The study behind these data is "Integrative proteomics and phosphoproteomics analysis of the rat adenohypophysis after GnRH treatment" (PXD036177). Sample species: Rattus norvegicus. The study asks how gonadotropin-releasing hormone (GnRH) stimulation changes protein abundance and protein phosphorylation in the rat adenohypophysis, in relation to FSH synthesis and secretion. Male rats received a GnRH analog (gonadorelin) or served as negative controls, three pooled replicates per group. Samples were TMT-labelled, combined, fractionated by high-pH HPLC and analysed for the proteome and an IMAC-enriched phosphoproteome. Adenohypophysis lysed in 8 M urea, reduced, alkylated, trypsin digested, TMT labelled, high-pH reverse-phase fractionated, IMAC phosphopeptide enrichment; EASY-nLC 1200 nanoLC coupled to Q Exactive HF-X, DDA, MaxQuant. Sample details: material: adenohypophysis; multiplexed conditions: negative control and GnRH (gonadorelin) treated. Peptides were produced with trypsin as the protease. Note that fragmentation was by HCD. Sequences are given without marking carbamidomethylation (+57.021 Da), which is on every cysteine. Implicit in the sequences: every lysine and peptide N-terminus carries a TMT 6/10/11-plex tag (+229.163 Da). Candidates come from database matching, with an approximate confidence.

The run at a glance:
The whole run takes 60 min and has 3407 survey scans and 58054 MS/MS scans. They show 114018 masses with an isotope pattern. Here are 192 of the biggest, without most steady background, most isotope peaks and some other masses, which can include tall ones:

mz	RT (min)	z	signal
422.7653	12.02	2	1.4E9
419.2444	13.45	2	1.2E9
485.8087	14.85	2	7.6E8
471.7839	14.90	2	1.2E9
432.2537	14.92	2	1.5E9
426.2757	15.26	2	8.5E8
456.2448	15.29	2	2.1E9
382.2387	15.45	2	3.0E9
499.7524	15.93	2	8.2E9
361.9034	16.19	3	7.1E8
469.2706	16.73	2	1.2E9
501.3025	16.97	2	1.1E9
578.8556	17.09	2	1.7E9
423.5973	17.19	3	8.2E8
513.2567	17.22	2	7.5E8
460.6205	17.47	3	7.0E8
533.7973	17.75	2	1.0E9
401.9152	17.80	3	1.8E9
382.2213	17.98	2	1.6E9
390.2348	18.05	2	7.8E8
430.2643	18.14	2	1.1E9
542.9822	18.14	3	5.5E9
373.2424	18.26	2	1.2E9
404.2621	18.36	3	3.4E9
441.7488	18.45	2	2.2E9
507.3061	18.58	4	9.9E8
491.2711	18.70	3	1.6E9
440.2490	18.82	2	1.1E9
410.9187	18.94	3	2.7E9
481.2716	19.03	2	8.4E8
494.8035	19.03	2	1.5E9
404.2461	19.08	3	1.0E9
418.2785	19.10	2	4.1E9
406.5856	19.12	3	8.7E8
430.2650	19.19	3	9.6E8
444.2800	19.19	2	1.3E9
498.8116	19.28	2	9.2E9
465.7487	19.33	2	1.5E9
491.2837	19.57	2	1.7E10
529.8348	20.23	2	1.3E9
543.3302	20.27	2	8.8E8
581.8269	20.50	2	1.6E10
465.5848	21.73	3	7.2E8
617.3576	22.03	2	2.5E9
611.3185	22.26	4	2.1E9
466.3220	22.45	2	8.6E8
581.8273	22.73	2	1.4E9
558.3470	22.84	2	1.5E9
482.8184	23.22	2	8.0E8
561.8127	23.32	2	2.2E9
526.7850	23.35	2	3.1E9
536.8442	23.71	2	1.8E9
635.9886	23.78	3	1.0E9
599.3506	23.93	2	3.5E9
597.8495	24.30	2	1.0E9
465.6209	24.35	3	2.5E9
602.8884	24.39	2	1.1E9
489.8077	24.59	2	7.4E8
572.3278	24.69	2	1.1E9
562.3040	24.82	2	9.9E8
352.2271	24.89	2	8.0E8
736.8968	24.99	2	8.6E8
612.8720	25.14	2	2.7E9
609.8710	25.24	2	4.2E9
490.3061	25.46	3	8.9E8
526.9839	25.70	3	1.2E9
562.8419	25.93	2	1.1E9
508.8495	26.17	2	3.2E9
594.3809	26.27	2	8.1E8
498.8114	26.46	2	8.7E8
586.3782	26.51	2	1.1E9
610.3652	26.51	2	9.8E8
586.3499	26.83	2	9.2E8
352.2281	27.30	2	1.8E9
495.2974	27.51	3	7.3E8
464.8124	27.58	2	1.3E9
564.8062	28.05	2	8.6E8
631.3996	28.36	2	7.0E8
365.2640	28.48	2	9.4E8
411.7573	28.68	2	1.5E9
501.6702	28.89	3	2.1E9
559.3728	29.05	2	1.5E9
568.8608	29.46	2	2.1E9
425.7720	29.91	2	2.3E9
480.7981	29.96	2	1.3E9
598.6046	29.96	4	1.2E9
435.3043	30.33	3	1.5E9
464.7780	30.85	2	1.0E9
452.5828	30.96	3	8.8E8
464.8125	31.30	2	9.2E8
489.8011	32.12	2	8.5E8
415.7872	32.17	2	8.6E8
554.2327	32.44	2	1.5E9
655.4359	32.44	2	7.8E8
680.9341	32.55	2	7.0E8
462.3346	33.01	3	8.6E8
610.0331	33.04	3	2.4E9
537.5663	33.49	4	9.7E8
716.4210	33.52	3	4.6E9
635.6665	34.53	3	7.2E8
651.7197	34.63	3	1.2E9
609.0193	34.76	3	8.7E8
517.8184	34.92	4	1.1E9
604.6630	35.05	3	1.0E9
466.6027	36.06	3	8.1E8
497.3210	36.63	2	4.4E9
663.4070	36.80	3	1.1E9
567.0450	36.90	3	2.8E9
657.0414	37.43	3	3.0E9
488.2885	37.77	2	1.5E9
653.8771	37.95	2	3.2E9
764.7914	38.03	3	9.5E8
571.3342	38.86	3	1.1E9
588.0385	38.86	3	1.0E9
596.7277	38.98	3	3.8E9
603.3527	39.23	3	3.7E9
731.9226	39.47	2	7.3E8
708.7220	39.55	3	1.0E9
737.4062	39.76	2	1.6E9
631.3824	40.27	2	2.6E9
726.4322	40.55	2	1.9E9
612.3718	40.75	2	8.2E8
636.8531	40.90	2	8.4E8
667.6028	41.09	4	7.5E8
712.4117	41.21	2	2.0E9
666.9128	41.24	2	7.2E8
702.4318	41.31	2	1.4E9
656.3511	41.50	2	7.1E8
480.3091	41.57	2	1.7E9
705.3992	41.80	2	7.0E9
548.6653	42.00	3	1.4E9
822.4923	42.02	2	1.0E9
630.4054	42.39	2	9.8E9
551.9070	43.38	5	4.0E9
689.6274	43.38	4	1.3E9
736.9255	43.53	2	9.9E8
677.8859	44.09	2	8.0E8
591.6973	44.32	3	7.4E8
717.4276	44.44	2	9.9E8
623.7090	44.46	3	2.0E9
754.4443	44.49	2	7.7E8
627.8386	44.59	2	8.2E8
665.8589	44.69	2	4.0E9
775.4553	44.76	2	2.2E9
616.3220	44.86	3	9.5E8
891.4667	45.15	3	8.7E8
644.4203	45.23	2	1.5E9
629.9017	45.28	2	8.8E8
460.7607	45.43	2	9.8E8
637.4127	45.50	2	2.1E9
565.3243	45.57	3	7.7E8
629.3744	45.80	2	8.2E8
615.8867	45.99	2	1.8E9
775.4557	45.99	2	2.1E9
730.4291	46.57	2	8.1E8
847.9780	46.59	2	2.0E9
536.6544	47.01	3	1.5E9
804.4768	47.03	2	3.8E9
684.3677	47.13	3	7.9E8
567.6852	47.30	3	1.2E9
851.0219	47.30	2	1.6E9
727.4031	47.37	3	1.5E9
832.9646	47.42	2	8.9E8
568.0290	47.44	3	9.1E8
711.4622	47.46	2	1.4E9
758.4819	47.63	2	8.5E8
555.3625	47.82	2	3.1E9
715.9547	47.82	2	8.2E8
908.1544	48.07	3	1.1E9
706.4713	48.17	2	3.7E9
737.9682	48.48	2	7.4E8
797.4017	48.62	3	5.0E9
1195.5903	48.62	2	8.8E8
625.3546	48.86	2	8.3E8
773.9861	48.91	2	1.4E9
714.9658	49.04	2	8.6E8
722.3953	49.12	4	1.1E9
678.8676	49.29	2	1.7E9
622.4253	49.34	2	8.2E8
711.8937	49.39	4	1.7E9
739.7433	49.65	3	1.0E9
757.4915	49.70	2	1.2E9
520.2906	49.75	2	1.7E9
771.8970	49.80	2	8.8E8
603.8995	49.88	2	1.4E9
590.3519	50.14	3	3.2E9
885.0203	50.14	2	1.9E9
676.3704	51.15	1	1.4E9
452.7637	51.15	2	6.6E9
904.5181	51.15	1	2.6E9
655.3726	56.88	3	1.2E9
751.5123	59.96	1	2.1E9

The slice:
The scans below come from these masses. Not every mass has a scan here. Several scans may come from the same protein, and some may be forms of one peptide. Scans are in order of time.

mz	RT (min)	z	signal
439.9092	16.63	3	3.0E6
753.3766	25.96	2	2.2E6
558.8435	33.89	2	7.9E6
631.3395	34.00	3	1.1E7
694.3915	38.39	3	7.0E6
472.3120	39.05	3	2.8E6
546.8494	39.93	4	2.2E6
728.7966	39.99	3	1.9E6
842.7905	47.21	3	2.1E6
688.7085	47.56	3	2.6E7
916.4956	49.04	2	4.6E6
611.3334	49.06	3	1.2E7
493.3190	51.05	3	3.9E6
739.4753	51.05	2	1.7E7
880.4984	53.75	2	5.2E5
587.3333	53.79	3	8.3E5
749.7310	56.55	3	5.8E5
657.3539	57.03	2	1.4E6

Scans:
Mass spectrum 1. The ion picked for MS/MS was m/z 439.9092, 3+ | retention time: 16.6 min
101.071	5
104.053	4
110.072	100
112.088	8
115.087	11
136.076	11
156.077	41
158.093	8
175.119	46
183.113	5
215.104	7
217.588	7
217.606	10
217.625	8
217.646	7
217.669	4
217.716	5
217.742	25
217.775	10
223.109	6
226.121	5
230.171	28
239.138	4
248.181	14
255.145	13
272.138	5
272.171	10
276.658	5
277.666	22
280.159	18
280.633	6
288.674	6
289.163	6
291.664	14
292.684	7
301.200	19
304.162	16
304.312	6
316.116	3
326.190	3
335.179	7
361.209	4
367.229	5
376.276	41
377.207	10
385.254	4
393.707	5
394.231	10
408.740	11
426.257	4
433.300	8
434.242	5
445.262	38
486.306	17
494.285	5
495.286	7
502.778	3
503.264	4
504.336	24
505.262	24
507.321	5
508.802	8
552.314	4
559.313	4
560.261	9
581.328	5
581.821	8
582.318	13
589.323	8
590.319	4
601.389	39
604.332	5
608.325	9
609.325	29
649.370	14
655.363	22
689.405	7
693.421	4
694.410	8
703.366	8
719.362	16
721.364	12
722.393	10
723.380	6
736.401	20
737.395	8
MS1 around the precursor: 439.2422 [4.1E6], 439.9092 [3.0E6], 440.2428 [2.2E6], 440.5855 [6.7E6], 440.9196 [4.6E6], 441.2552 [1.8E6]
Leading candidate: ASGHSYTLPR
Chance of being right: 99%
Marked peaks: 110.072: immonium H; 112.088: immonium R-17; 136.076: immonium Y; 158.093: y1-17; 175.119: y1; 230.171: whole tag; 255.145: y2-17; 272.171: y2; 291.664: b4^2; 335.179: b5^2; 385.254: y3; 445.262: b3; 486.306: y4; 582.318: b4; 649.370: y5; 719.362: y6-17; 736.401: y6

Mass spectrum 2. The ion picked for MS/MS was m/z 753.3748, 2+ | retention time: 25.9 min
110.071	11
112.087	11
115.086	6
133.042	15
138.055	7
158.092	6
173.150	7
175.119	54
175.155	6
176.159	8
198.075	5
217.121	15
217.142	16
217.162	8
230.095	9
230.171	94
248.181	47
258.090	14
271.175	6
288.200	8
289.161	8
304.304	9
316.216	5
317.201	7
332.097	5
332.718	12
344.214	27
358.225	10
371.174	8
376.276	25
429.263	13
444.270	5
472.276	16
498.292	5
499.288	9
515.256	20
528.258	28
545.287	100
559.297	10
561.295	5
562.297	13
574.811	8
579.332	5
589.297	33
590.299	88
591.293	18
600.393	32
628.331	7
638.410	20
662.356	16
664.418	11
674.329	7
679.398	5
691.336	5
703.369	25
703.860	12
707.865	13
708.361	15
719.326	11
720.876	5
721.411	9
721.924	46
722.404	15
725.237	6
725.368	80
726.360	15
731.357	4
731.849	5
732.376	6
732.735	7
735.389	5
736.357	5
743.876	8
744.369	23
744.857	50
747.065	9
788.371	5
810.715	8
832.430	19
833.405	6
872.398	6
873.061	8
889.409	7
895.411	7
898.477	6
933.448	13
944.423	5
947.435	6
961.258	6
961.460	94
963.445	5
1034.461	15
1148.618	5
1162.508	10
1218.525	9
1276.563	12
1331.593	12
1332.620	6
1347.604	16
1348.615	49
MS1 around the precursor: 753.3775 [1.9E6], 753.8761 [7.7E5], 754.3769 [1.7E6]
Leading candidate: NQSCLEPCLR
Chance of being right: 99%
Marked peaks: 112.087: immonium R-17; 133.042: immonium C(cam); 158.092: y1-17; 175.119: y1; 230.171: whole tag; 271.175: y2-17; 288.200: y2; 316.216: a1; 344.214: b1; 371.174: int PCL; 444.270: a2; 472.276: b2; 528.258: y4-17; 545.287: y4; 559.297: b3; 674.329: y5; 691.336: a4; 719.326: b4; 744.369: prec-18^2; 744.857: prec-17^2; 832.430: b5; 944.423: b6-17; 947.435: y7; 961.460: b6; 1034.461: y8; 1218.525: b8

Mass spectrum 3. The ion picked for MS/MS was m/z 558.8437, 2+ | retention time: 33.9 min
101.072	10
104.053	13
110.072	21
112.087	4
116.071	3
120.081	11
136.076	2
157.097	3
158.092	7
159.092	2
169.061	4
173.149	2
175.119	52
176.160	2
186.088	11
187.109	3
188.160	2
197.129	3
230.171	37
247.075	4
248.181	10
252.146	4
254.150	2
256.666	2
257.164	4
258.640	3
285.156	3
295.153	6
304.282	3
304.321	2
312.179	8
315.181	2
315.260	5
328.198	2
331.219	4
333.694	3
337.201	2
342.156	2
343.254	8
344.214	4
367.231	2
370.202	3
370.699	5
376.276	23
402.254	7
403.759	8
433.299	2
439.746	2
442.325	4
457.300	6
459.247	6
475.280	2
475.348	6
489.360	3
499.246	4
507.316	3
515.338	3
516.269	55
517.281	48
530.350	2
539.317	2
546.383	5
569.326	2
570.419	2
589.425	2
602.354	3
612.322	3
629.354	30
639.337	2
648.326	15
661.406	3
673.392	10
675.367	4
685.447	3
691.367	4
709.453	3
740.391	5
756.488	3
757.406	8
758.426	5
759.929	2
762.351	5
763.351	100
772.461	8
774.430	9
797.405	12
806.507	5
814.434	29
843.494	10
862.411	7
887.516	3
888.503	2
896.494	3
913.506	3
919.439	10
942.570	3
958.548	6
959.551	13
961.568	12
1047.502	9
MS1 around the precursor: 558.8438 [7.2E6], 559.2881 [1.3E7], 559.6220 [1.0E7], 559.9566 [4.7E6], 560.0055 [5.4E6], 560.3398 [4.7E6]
Leading candidate: LVCAVAVR
Chance of being right: 99%
Marked peaks: 112.087: immonium R-17; 158.092: y1-17; 175.119: y1; 230.171: whole tag; 257.164: y2-17; 315.260: a1; 328.198: y3-17; 343.254: b1; 442.325: b2; 515.338: y5; 602.354: b3; 673.392: b4; 675.367: y6; 757.406: y7-17; 772.461: b5; 774.430: y7; 843.494: b6; 942.570: b7

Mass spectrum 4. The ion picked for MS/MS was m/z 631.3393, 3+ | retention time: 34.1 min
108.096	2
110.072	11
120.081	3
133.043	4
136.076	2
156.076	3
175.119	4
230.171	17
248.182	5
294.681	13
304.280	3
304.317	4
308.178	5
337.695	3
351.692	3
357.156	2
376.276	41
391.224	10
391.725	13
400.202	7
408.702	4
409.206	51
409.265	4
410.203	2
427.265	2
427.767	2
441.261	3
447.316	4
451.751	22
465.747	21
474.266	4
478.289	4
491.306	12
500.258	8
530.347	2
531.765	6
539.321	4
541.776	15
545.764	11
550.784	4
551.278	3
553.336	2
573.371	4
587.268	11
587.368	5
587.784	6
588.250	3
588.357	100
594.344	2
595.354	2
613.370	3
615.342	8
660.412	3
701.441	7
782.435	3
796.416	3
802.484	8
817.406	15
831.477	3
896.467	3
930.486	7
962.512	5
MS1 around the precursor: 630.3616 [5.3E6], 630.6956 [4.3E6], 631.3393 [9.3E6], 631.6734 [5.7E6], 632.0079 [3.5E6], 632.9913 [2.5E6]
Leading candidate: unknown

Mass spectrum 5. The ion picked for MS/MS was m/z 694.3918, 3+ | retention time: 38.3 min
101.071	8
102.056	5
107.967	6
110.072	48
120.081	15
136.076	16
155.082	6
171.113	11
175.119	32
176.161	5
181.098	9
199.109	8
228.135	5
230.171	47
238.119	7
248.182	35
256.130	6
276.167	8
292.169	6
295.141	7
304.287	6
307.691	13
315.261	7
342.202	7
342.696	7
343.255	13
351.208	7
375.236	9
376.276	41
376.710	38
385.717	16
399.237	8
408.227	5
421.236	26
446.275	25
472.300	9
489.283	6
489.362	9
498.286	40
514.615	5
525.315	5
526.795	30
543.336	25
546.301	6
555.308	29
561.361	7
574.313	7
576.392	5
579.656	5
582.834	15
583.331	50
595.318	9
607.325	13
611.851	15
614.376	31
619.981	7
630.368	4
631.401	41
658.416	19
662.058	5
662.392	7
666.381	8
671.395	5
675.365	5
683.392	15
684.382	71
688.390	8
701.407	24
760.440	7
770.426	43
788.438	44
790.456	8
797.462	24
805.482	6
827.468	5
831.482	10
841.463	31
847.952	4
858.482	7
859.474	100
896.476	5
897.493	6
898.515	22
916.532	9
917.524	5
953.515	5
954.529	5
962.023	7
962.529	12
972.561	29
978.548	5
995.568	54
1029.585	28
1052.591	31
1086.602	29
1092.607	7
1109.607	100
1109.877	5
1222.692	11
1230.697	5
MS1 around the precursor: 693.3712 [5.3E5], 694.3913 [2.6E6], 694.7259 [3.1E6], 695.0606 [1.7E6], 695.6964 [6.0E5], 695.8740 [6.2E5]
Leading candidate: LEAASSALGGPTLTHAVTR
Chance of being right: 99%
Marked peaks: 102.056: immonium E; 110.072: immonium H; 155.082: int GP; 171.113: int LG; 175.119: y1; 181.098: int PT-18; 199.109: int PT; 228.135: int LGG; 230.171: whole tag; 238.119: int GPT-18; 256.130: int GPT; 276.167: y2; 292.169: y5^2; 315.261: a1; 342.696: y6^2; 343.255: b1; 375.236: y3; 399.237: y7^2; 446.275: y4; 472.300: b2; 489.283: y9-18^2; 498.286: y9^2; 526.795: y10^2; 543.336: b3; 546.301: y11-18^2; 555.308: y11^2; 583.331: y5; 611.851: y12^2; 614.376: b4; 683.392: b5-18; 684.382: y6; 688.390: prec-18^3; 701.407: b5; 760.440: a6; 770.426: b6-18; 788.438: b6; 797.462: y7; 831.482: a7; 841.463: b7-18; 859.474: b7; 898.515: y8; 972.561: b8; 978.548: y9-17; 995.568: y9; 1029.585: b9; 1052.591: y10; 1086.602: b10; 1109.607: y11; 1222.692: y12

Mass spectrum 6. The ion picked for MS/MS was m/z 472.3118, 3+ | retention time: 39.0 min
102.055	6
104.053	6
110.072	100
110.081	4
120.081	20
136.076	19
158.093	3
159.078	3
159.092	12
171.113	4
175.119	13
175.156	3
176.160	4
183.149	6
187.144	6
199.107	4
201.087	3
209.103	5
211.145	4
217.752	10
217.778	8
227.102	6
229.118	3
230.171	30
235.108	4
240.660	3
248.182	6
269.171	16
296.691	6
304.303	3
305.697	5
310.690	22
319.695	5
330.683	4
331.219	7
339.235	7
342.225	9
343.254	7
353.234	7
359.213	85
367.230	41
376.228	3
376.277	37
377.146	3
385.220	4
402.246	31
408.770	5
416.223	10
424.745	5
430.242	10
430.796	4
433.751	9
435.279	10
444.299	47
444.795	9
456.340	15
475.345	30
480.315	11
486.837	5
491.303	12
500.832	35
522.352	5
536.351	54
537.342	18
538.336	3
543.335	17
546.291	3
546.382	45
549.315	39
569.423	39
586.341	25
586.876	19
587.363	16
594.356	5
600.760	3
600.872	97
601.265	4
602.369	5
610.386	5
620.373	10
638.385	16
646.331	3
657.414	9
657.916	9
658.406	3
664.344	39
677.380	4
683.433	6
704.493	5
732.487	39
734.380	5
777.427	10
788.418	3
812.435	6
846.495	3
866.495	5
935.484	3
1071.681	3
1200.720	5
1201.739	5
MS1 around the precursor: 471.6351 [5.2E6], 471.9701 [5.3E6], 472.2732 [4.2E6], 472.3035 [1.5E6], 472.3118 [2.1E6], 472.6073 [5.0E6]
Leading candidate: ILLYHAVK
Chance of being right: 99%
Marked peaks: 110.072: immonium H; 136.076: immonium Y; 230.171: whole tag; 342.225: y4^2; 343.254: b1; 376.277: y1; 435.279: b5^2; 456.340: b2; 475.345: y2; 546.382: y3; 569.423: b3; 683.433: y4; 704.493: a4; 732.487: b4; 846.495: y5

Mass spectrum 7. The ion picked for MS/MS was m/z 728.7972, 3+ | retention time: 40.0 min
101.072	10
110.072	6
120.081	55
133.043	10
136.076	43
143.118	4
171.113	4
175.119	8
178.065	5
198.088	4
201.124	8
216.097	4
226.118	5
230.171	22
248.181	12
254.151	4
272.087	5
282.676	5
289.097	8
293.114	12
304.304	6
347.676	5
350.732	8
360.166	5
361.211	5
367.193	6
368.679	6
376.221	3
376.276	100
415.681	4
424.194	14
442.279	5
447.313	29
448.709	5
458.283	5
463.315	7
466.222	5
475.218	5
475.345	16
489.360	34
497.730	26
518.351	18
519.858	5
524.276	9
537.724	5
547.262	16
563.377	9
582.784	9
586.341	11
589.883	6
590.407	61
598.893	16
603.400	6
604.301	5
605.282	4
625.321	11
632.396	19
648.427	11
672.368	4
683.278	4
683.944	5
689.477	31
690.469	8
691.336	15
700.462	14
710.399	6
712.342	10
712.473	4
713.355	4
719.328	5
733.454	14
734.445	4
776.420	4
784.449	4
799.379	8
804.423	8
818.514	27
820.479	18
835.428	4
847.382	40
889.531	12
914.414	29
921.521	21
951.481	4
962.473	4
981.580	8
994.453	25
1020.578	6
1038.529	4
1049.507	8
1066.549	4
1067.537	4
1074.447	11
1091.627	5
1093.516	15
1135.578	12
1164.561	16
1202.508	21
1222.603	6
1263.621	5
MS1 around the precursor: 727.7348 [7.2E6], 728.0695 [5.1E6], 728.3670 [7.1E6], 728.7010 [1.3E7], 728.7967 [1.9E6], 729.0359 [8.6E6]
Leading candidate: KPAVALSAVAGASQVK
Chance of being right: 98%
Marked peaks: 101.072: immonium Q; 230.171: whole tag; 376.276: y1; 463.315: b5^2; 475.345: y2; 519.858: b6^2; 563.377: b7^2; 589.883: b8-18^2; 598.893: b8^2; 603.400: y3; 648.427: b9^2; 683.944: b10^2; 889.531: y7
Probable second peptide in the scan: MYTSSDCQYEVTIK, 3+, precursor 728.37. Ions: 489.360: y2; 524.276: b2; 590.407: y3; 625.321: b3; 689.477: y4; 818.514: y5; 914.414: b6; 981.580: y6; 1074.447: b7; 1202.508: b8

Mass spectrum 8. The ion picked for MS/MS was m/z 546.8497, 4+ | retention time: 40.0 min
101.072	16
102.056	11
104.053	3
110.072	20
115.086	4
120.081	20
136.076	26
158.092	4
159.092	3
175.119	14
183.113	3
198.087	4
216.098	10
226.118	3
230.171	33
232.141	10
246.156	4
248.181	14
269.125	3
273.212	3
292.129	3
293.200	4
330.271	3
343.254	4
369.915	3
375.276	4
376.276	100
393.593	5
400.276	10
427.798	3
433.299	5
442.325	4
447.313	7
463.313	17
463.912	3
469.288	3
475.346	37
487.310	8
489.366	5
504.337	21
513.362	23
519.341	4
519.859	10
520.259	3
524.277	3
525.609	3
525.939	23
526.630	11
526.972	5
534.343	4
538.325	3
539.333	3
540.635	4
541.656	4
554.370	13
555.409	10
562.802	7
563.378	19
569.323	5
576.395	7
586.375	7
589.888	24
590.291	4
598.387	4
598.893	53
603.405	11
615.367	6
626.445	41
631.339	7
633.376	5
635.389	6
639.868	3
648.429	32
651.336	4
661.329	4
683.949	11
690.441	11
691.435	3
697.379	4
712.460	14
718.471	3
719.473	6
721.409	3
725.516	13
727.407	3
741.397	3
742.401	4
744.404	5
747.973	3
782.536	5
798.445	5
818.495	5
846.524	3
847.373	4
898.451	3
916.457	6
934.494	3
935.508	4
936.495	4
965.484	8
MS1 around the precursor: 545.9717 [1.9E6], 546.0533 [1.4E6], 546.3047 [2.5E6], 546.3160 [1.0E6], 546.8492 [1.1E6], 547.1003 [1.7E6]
Same neutral mass as scan 7, in a different charge state and at about the same time. The peaks in common include scan 7's b6^2, b7^2, b8^2, b9^2, b10^2, y1, y2 and y3.
Leading candidate: KPAVALSAVAGASQVK
Chance of being right: 99%
Marked peaks: 101.072: immonium Q; 198.087: int GAS-18; 216.098: int GAS; 230.171: whole tag; 376.276: y1; 427.798: b4^2; 463.313: b5^2; 475.346: y2; 519.859: b6^2; 554.370: b7-18^2; 563.378: b7^2; 586.375: y3-17; 589.888: b8-18^2; 598.893: b8^2; 603.405: y3; 648.429: b9^2; 683.949: b10^2; 690.441: y4; 712.460: b11^2; 747.973: b12^2; 818.495: y6; 846.524: b14-18^2

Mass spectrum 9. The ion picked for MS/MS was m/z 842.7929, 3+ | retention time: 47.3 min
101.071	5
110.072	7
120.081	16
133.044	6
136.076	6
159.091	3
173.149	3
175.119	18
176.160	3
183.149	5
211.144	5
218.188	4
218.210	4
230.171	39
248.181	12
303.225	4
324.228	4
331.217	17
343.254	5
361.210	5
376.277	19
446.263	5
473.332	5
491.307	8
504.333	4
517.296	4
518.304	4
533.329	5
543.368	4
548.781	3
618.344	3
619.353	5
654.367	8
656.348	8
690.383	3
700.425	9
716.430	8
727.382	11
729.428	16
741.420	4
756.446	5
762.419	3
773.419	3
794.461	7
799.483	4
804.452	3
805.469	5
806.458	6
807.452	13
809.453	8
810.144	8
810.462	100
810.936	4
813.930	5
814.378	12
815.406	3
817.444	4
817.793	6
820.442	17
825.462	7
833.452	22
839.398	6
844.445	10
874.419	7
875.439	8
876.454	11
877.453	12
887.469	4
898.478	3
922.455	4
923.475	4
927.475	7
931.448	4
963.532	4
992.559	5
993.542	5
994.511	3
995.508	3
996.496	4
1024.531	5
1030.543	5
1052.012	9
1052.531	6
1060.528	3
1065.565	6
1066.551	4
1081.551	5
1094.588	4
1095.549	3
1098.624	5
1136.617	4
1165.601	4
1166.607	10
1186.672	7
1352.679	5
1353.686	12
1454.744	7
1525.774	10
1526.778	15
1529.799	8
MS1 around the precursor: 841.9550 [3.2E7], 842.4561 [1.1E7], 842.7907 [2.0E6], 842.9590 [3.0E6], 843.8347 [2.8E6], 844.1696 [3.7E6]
Leading candidate: unassigned

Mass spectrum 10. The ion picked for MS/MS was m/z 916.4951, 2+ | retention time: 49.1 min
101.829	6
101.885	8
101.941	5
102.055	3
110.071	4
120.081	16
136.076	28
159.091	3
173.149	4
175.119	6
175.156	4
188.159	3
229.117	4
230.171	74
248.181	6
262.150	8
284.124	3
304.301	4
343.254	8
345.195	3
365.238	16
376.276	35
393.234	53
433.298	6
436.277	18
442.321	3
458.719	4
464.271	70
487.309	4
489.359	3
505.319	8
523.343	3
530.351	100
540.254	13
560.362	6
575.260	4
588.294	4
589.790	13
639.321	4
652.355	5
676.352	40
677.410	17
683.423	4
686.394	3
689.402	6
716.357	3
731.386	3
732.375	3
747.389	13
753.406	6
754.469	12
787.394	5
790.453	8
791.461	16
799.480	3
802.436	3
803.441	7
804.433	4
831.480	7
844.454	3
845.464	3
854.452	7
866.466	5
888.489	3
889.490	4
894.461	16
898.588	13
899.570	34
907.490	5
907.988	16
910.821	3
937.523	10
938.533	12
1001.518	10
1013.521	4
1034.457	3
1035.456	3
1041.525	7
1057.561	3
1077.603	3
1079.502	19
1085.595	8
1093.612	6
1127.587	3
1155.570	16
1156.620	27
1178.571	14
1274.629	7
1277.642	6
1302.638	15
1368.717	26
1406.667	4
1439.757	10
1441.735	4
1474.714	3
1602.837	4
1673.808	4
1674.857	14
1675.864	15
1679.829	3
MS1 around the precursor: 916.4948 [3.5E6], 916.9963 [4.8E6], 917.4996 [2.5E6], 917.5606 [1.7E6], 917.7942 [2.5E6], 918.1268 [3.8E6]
Leading candidate: YAPDAFFNFPGK
Chance of being right: 99%
Marked peaks: 120.081: immonium F; 136.076: immonium Y; 230.171: whole tag; 284.124: int APD; 365.238: a1; 376.276: y1; 393.234: b1; 433.298: y2; 436.277: a2; 464.271: b2; 530.351: y3; 676.352: b4; 747.389: b5; 791.461: y5; 866.466: a6; 894.461: b6; 907.490: prec-18^2; 907.988: prec-17^2; 938.533: y6; 1041.525: b7; 1085.595: y7; 1155.570: b8; 1302.638: b9; 1368.717: y10; 1439.757: y11

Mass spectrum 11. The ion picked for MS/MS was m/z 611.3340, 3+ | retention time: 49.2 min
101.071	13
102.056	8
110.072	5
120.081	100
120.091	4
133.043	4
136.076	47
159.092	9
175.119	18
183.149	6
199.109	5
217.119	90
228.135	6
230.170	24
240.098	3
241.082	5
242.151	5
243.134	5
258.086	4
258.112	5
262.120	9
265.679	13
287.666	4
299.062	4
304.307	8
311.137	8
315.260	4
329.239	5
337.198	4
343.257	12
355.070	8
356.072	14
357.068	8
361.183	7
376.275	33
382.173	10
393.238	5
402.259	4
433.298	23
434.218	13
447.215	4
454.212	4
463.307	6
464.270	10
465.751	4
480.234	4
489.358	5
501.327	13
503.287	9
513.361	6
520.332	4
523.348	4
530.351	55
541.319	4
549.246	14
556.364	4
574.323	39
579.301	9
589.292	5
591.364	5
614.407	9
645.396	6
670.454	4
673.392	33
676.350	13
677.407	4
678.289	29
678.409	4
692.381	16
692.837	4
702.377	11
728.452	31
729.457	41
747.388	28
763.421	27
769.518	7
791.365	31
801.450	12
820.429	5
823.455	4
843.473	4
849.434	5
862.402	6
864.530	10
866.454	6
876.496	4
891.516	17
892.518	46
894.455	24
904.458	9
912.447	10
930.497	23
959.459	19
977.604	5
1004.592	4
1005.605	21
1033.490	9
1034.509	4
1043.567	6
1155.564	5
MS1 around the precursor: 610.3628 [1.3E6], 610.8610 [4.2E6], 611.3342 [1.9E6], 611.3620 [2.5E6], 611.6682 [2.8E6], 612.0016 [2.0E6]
The same neutral mass as scan 10, at another charge and at about the same time. The peaks in common include scan 10's b2, b4, b5, b6, b8, y1, y2 and y3.
Leading candidate: YAPDAFFNFPGK
Chance of being right: 99%
Marked peaks: 120.081: immonium F; 136.076: immonium Y; 230.170: whole tag; 265.679: y3^2; 376.275: y1; 393.238: b1; 433.298: y2; 464.270: b2; 530.351: y3; 676.350: b4; 747.388: b5; 894.455: b6; 1155.564: b8

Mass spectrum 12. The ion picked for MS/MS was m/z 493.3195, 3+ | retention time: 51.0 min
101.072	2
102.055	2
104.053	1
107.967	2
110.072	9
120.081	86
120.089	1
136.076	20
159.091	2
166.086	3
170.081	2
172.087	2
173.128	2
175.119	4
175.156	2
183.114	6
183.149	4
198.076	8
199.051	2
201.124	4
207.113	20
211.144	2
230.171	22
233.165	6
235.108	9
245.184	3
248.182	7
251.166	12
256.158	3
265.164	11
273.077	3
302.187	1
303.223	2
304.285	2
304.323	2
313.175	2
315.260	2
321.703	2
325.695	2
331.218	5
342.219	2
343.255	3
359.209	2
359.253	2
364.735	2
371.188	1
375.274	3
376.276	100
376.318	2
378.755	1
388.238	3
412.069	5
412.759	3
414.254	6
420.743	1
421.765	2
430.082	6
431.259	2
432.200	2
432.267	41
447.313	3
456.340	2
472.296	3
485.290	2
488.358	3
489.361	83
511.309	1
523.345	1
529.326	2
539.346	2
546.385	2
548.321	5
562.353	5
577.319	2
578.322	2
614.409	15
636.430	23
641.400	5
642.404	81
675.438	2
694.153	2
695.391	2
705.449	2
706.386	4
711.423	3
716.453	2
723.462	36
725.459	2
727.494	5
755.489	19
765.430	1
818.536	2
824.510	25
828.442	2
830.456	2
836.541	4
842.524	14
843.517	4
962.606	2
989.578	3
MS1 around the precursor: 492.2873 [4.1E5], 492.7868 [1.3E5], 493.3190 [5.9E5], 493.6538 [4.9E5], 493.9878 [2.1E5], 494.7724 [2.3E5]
Leading candidate: TTPLLSFLK
Chance of being right: 99%
Marked peaks: 120.081: immonium F; 173.128: int LS-28; 183.114: int LS-18; 183.149: int PL-28; 201.124: int LS; 207.113: int SF-28; 211.144: int PL; 230.171: whole tag; 235.108: int SF; 245.184: y2^2; 303.223: a1; 331.218: b1; 359.253: y1-17; 376.276: y1; 414.254: b2-18; 432.267: b2; 489.361: y2; 511.309: b3-18; 614.409: a4; 636.430: y3; 642.404: b4; 705.449: y4-18; 723.462: y4; 727.494: a5; 755.489: b5; 818.536: y5-18; 824.510: b6-18; 836.541: y5; 842.524: b6

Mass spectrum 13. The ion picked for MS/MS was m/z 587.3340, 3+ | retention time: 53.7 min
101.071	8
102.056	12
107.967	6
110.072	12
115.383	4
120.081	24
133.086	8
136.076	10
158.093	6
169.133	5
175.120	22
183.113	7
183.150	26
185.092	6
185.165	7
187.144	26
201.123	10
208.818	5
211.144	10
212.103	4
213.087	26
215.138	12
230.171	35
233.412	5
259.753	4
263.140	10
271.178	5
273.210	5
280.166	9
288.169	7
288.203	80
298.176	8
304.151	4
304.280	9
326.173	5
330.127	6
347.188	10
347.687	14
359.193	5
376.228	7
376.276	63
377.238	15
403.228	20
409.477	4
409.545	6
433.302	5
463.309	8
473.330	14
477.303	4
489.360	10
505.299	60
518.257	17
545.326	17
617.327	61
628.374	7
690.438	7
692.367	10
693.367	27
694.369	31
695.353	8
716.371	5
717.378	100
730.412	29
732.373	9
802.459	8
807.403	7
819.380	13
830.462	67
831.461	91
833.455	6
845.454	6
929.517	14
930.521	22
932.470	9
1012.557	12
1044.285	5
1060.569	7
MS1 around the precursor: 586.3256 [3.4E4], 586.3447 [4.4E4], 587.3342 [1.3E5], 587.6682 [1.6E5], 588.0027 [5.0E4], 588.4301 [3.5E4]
Leading candidate: FQPDLVTIVDDLR
Chance of being right: 99%
Marked peaks: 101.071: immonium Q; 120.081: immonium F; 158.093: y1-17; 175.120: y1; 183.113: int VT-18; 185.092: int PD-28; 187.144: int TI-28; 201.123: int VT; 213.087: int PD; 215.138: int TI; 230.171: whole tag; 271.178: y2-17; 288.203: y2; 326.173: int PDL; 330.127: int VDD; 377.238: b1; 403.228: y3; 477.303: a2; 505.299: b2; 518.257: y4; 617.327: y5; 692.367: y12^2; 717.378: b4; 730.412: y6; 830.462: b5; 831.461: y7; 929.517: b6; 930.521: y8; 1012.557: b7-18

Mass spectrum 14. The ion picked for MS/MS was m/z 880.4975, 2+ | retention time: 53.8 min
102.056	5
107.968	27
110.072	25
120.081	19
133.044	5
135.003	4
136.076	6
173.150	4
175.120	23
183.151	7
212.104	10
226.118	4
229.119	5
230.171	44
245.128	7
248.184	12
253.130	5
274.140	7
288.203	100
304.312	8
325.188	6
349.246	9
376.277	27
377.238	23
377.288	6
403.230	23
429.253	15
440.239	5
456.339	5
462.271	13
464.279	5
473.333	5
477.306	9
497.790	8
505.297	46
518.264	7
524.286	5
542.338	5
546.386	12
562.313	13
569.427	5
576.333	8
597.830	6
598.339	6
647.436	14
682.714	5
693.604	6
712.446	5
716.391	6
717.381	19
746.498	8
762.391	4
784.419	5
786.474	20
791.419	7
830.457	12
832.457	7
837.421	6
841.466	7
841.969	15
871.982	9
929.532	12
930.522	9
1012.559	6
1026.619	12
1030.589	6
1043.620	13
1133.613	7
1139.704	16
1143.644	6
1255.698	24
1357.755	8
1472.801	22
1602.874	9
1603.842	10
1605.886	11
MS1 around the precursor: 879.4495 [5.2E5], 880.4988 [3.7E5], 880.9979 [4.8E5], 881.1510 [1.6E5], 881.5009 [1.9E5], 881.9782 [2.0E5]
The same neutral mass as scan 13, in a different charge state and at about the same time. Recurring here: scan 13's b4, b5, b6, y1, y2, y3, y4 and y8.
Leading candidate: FQPDLVTIVDDLR
Chance of being right: 99%
Marked peaks: 120.081: immonium F; 175.120: y1; 226.118: int QP; 229.119: int DL; 230.171: whole tag; 288.203: y2; 349.246: a1; 377.238: b1; 403.230: y3; 477.306: a2; 505.297: b2; 518.264: y4; 717.381: b4; 830.457: b5; 871.982: prec-17^2; 929.532: b6; 930.522: y8; 1012.559: b7-18; 1030.589: b7; 1043.620: y9; 1143.644: b8; 1255.698: y11; 1357.755: b10; 1472.801: b11

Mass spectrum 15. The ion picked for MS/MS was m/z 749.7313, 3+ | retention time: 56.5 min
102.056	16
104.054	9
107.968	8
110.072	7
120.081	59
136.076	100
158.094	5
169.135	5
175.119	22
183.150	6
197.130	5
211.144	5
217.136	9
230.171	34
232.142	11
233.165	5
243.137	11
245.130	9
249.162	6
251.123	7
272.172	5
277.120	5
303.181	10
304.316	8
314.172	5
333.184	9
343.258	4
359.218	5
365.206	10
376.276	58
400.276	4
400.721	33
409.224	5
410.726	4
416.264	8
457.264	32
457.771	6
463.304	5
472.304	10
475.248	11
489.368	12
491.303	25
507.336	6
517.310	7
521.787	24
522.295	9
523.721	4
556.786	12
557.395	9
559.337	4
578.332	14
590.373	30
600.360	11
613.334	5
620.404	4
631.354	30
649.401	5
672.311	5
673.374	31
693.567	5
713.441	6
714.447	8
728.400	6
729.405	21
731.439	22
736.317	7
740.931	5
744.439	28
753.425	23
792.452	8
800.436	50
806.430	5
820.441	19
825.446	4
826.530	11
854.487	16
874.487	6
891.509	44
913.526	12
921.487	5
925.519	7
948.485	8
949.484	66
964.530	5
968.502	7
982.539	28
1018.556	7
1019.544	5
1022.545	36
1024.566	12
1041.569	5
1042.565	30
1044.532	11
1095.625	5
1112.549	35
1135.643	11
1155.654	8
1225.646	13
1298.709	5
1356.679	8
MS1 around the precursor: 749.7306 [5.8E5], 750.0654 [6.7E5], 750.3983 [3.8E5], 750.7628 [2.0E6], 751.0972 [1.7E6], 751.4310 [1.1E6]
Leading candidate: EISNFEYLMFLNTIAGR
Chance of being right: 99%
Marked peaks: 102.056: immonium E; 104.054: immonium M; 120.081: immonium F; 136.076: immonium Y; 158.094: y1-17; 175.119: y1; 230.171: whole tag; 232.142: y2; 277.120: int FE; 303.181: y3; 359.218: b1; 416.264: y4; 472.304: b2; 517.310: y5; 559.337: b3; 613.334: y6-18; 631.354: y6; 673.374: b4; 744.439: y7; 792.452: a5; 820.441: b5; 874.487: y8-17; 891.509: y8; 921.487: a6; 949.484: b6; 1022.545: y9; 1112.549: b7; 1135.643: y10; 1225.646: b8; 1298.709: y11; 1356.679: b9

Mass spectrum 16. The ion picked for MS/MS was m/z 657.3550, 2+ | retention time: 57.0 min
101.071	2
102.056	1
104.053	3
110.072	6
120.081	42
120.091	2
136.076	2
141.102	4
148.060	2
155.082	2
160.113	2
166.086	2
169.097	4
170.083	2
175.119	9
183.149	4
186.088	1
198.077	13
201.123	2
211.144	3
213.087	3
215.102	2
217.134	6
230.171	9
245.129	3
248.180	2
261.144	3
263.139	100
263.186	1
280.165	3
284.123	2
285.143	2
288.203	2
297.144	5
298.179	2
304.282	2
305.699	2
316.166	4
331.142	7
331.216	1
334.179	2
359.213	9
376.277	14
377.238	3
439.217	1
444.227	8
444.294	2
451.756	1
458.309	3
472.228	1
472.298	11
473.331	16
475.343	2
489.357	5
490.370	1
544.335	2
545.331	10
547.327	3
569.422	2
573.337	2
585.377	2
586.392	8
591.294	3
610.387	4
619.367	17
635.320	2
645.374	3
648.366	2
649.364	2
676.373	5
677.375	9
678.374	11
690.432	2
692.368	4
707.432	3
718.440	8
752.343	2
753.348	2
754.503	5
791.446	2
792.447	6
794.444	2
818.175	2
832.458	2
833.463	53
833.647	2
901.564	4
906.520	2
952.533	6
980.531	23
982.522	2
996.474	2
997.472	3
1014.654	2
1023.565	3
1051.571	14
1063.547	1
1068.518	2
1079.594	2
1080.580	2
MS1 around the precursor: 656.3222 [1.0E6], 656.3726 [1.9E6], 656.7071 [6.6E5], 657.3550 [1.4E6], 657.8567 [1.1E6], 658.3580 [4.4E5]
Leading candidate: EIFVDFAPF
Chance of being right: 99%
Marked peaks: 102.056: immonium E; 120.081: immonium F; 141.102: int AP-28; 166.086: y1; 169.097: int AP; 215.102: int VD; 230.171: whole tag; 245.129: y2-18; 263.139: y2; 316.166: y3-18; 331.216: a1; 334.179: y3; 359.213: b1; 472.298: b2; 619.367: b3; 718.440: b4; 833.463: b5; 952.533: a6; 980.531: b6; 1051.571: b7

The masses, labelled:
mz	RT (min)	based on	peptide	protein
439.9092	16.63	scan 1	ASGHSYTLPR	Upf3b
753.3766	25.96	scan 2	NQSCLEPCLR	Wdr59
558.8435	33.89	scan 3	LVCAVAVR	Lrba
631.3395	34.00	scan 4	unknown	-
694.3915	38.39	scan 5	LEAASSALGGPTLTHAVTR	Usp24
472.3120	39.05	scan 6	ILLYHAVK	Lrba
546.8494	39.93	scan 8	KPAVALSAVAGASQVK	Wdr59
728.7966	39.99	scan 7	KPAVALSAVAGASQVK	Wdr59
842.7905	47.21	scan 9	unknown	-
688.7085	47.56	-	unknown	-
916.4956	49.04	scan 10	YAPDAFFNFPGK	Lrba
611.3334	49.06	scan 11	YAPDAFFNFPGK	Lrba
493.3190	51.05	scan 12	TTPLLSFLK	Upf3b
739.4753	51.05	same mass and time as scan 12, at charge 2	TTPLLSFLK	Upf3b
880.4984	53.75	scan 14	FQPDLVTIVDDLR	Usp24
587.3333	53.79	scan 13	FQPDLVTIVDDLR	Usp24
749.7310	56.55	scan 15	EISNFEYLMFLNTIAGR	Lrba
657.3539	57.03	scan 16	EIFVDFAPF	Lrba

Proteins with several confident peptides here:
- Scans 1 and 12: 2 peptides of UPF3B, regulator of nonsense mediated mRNA decay (Upf3b, A0A0U1RRP3). These scans cover residues 197-205 and 314-323 of its 485 residues.
- Scans 2, 7 and 8: 2 peptides of WD repeat domain 59 (Wdr59, A0A8I6G9F8). These scans cover residues 140-155 and 483-492 of its 1003 residues.
- Scans 3, 6, 10, 11, 15 and 16: 5 peptides of Lipopolysaccharide-responsive and beige-like anchor protein (Lrba, A0A0G2JYR4). These scans cover residues 201-212, 896-903, 1467-1474, 1839-1847 and 2234-2250 of its 2883 residues.
- Scans 5, 13 and 14: 2 peptides of ubiquitinyl hydrolase 1 (Usp24, A0A8I6A2B7). These scans cover residues 372-384 and 894-912 of its 2637 residues.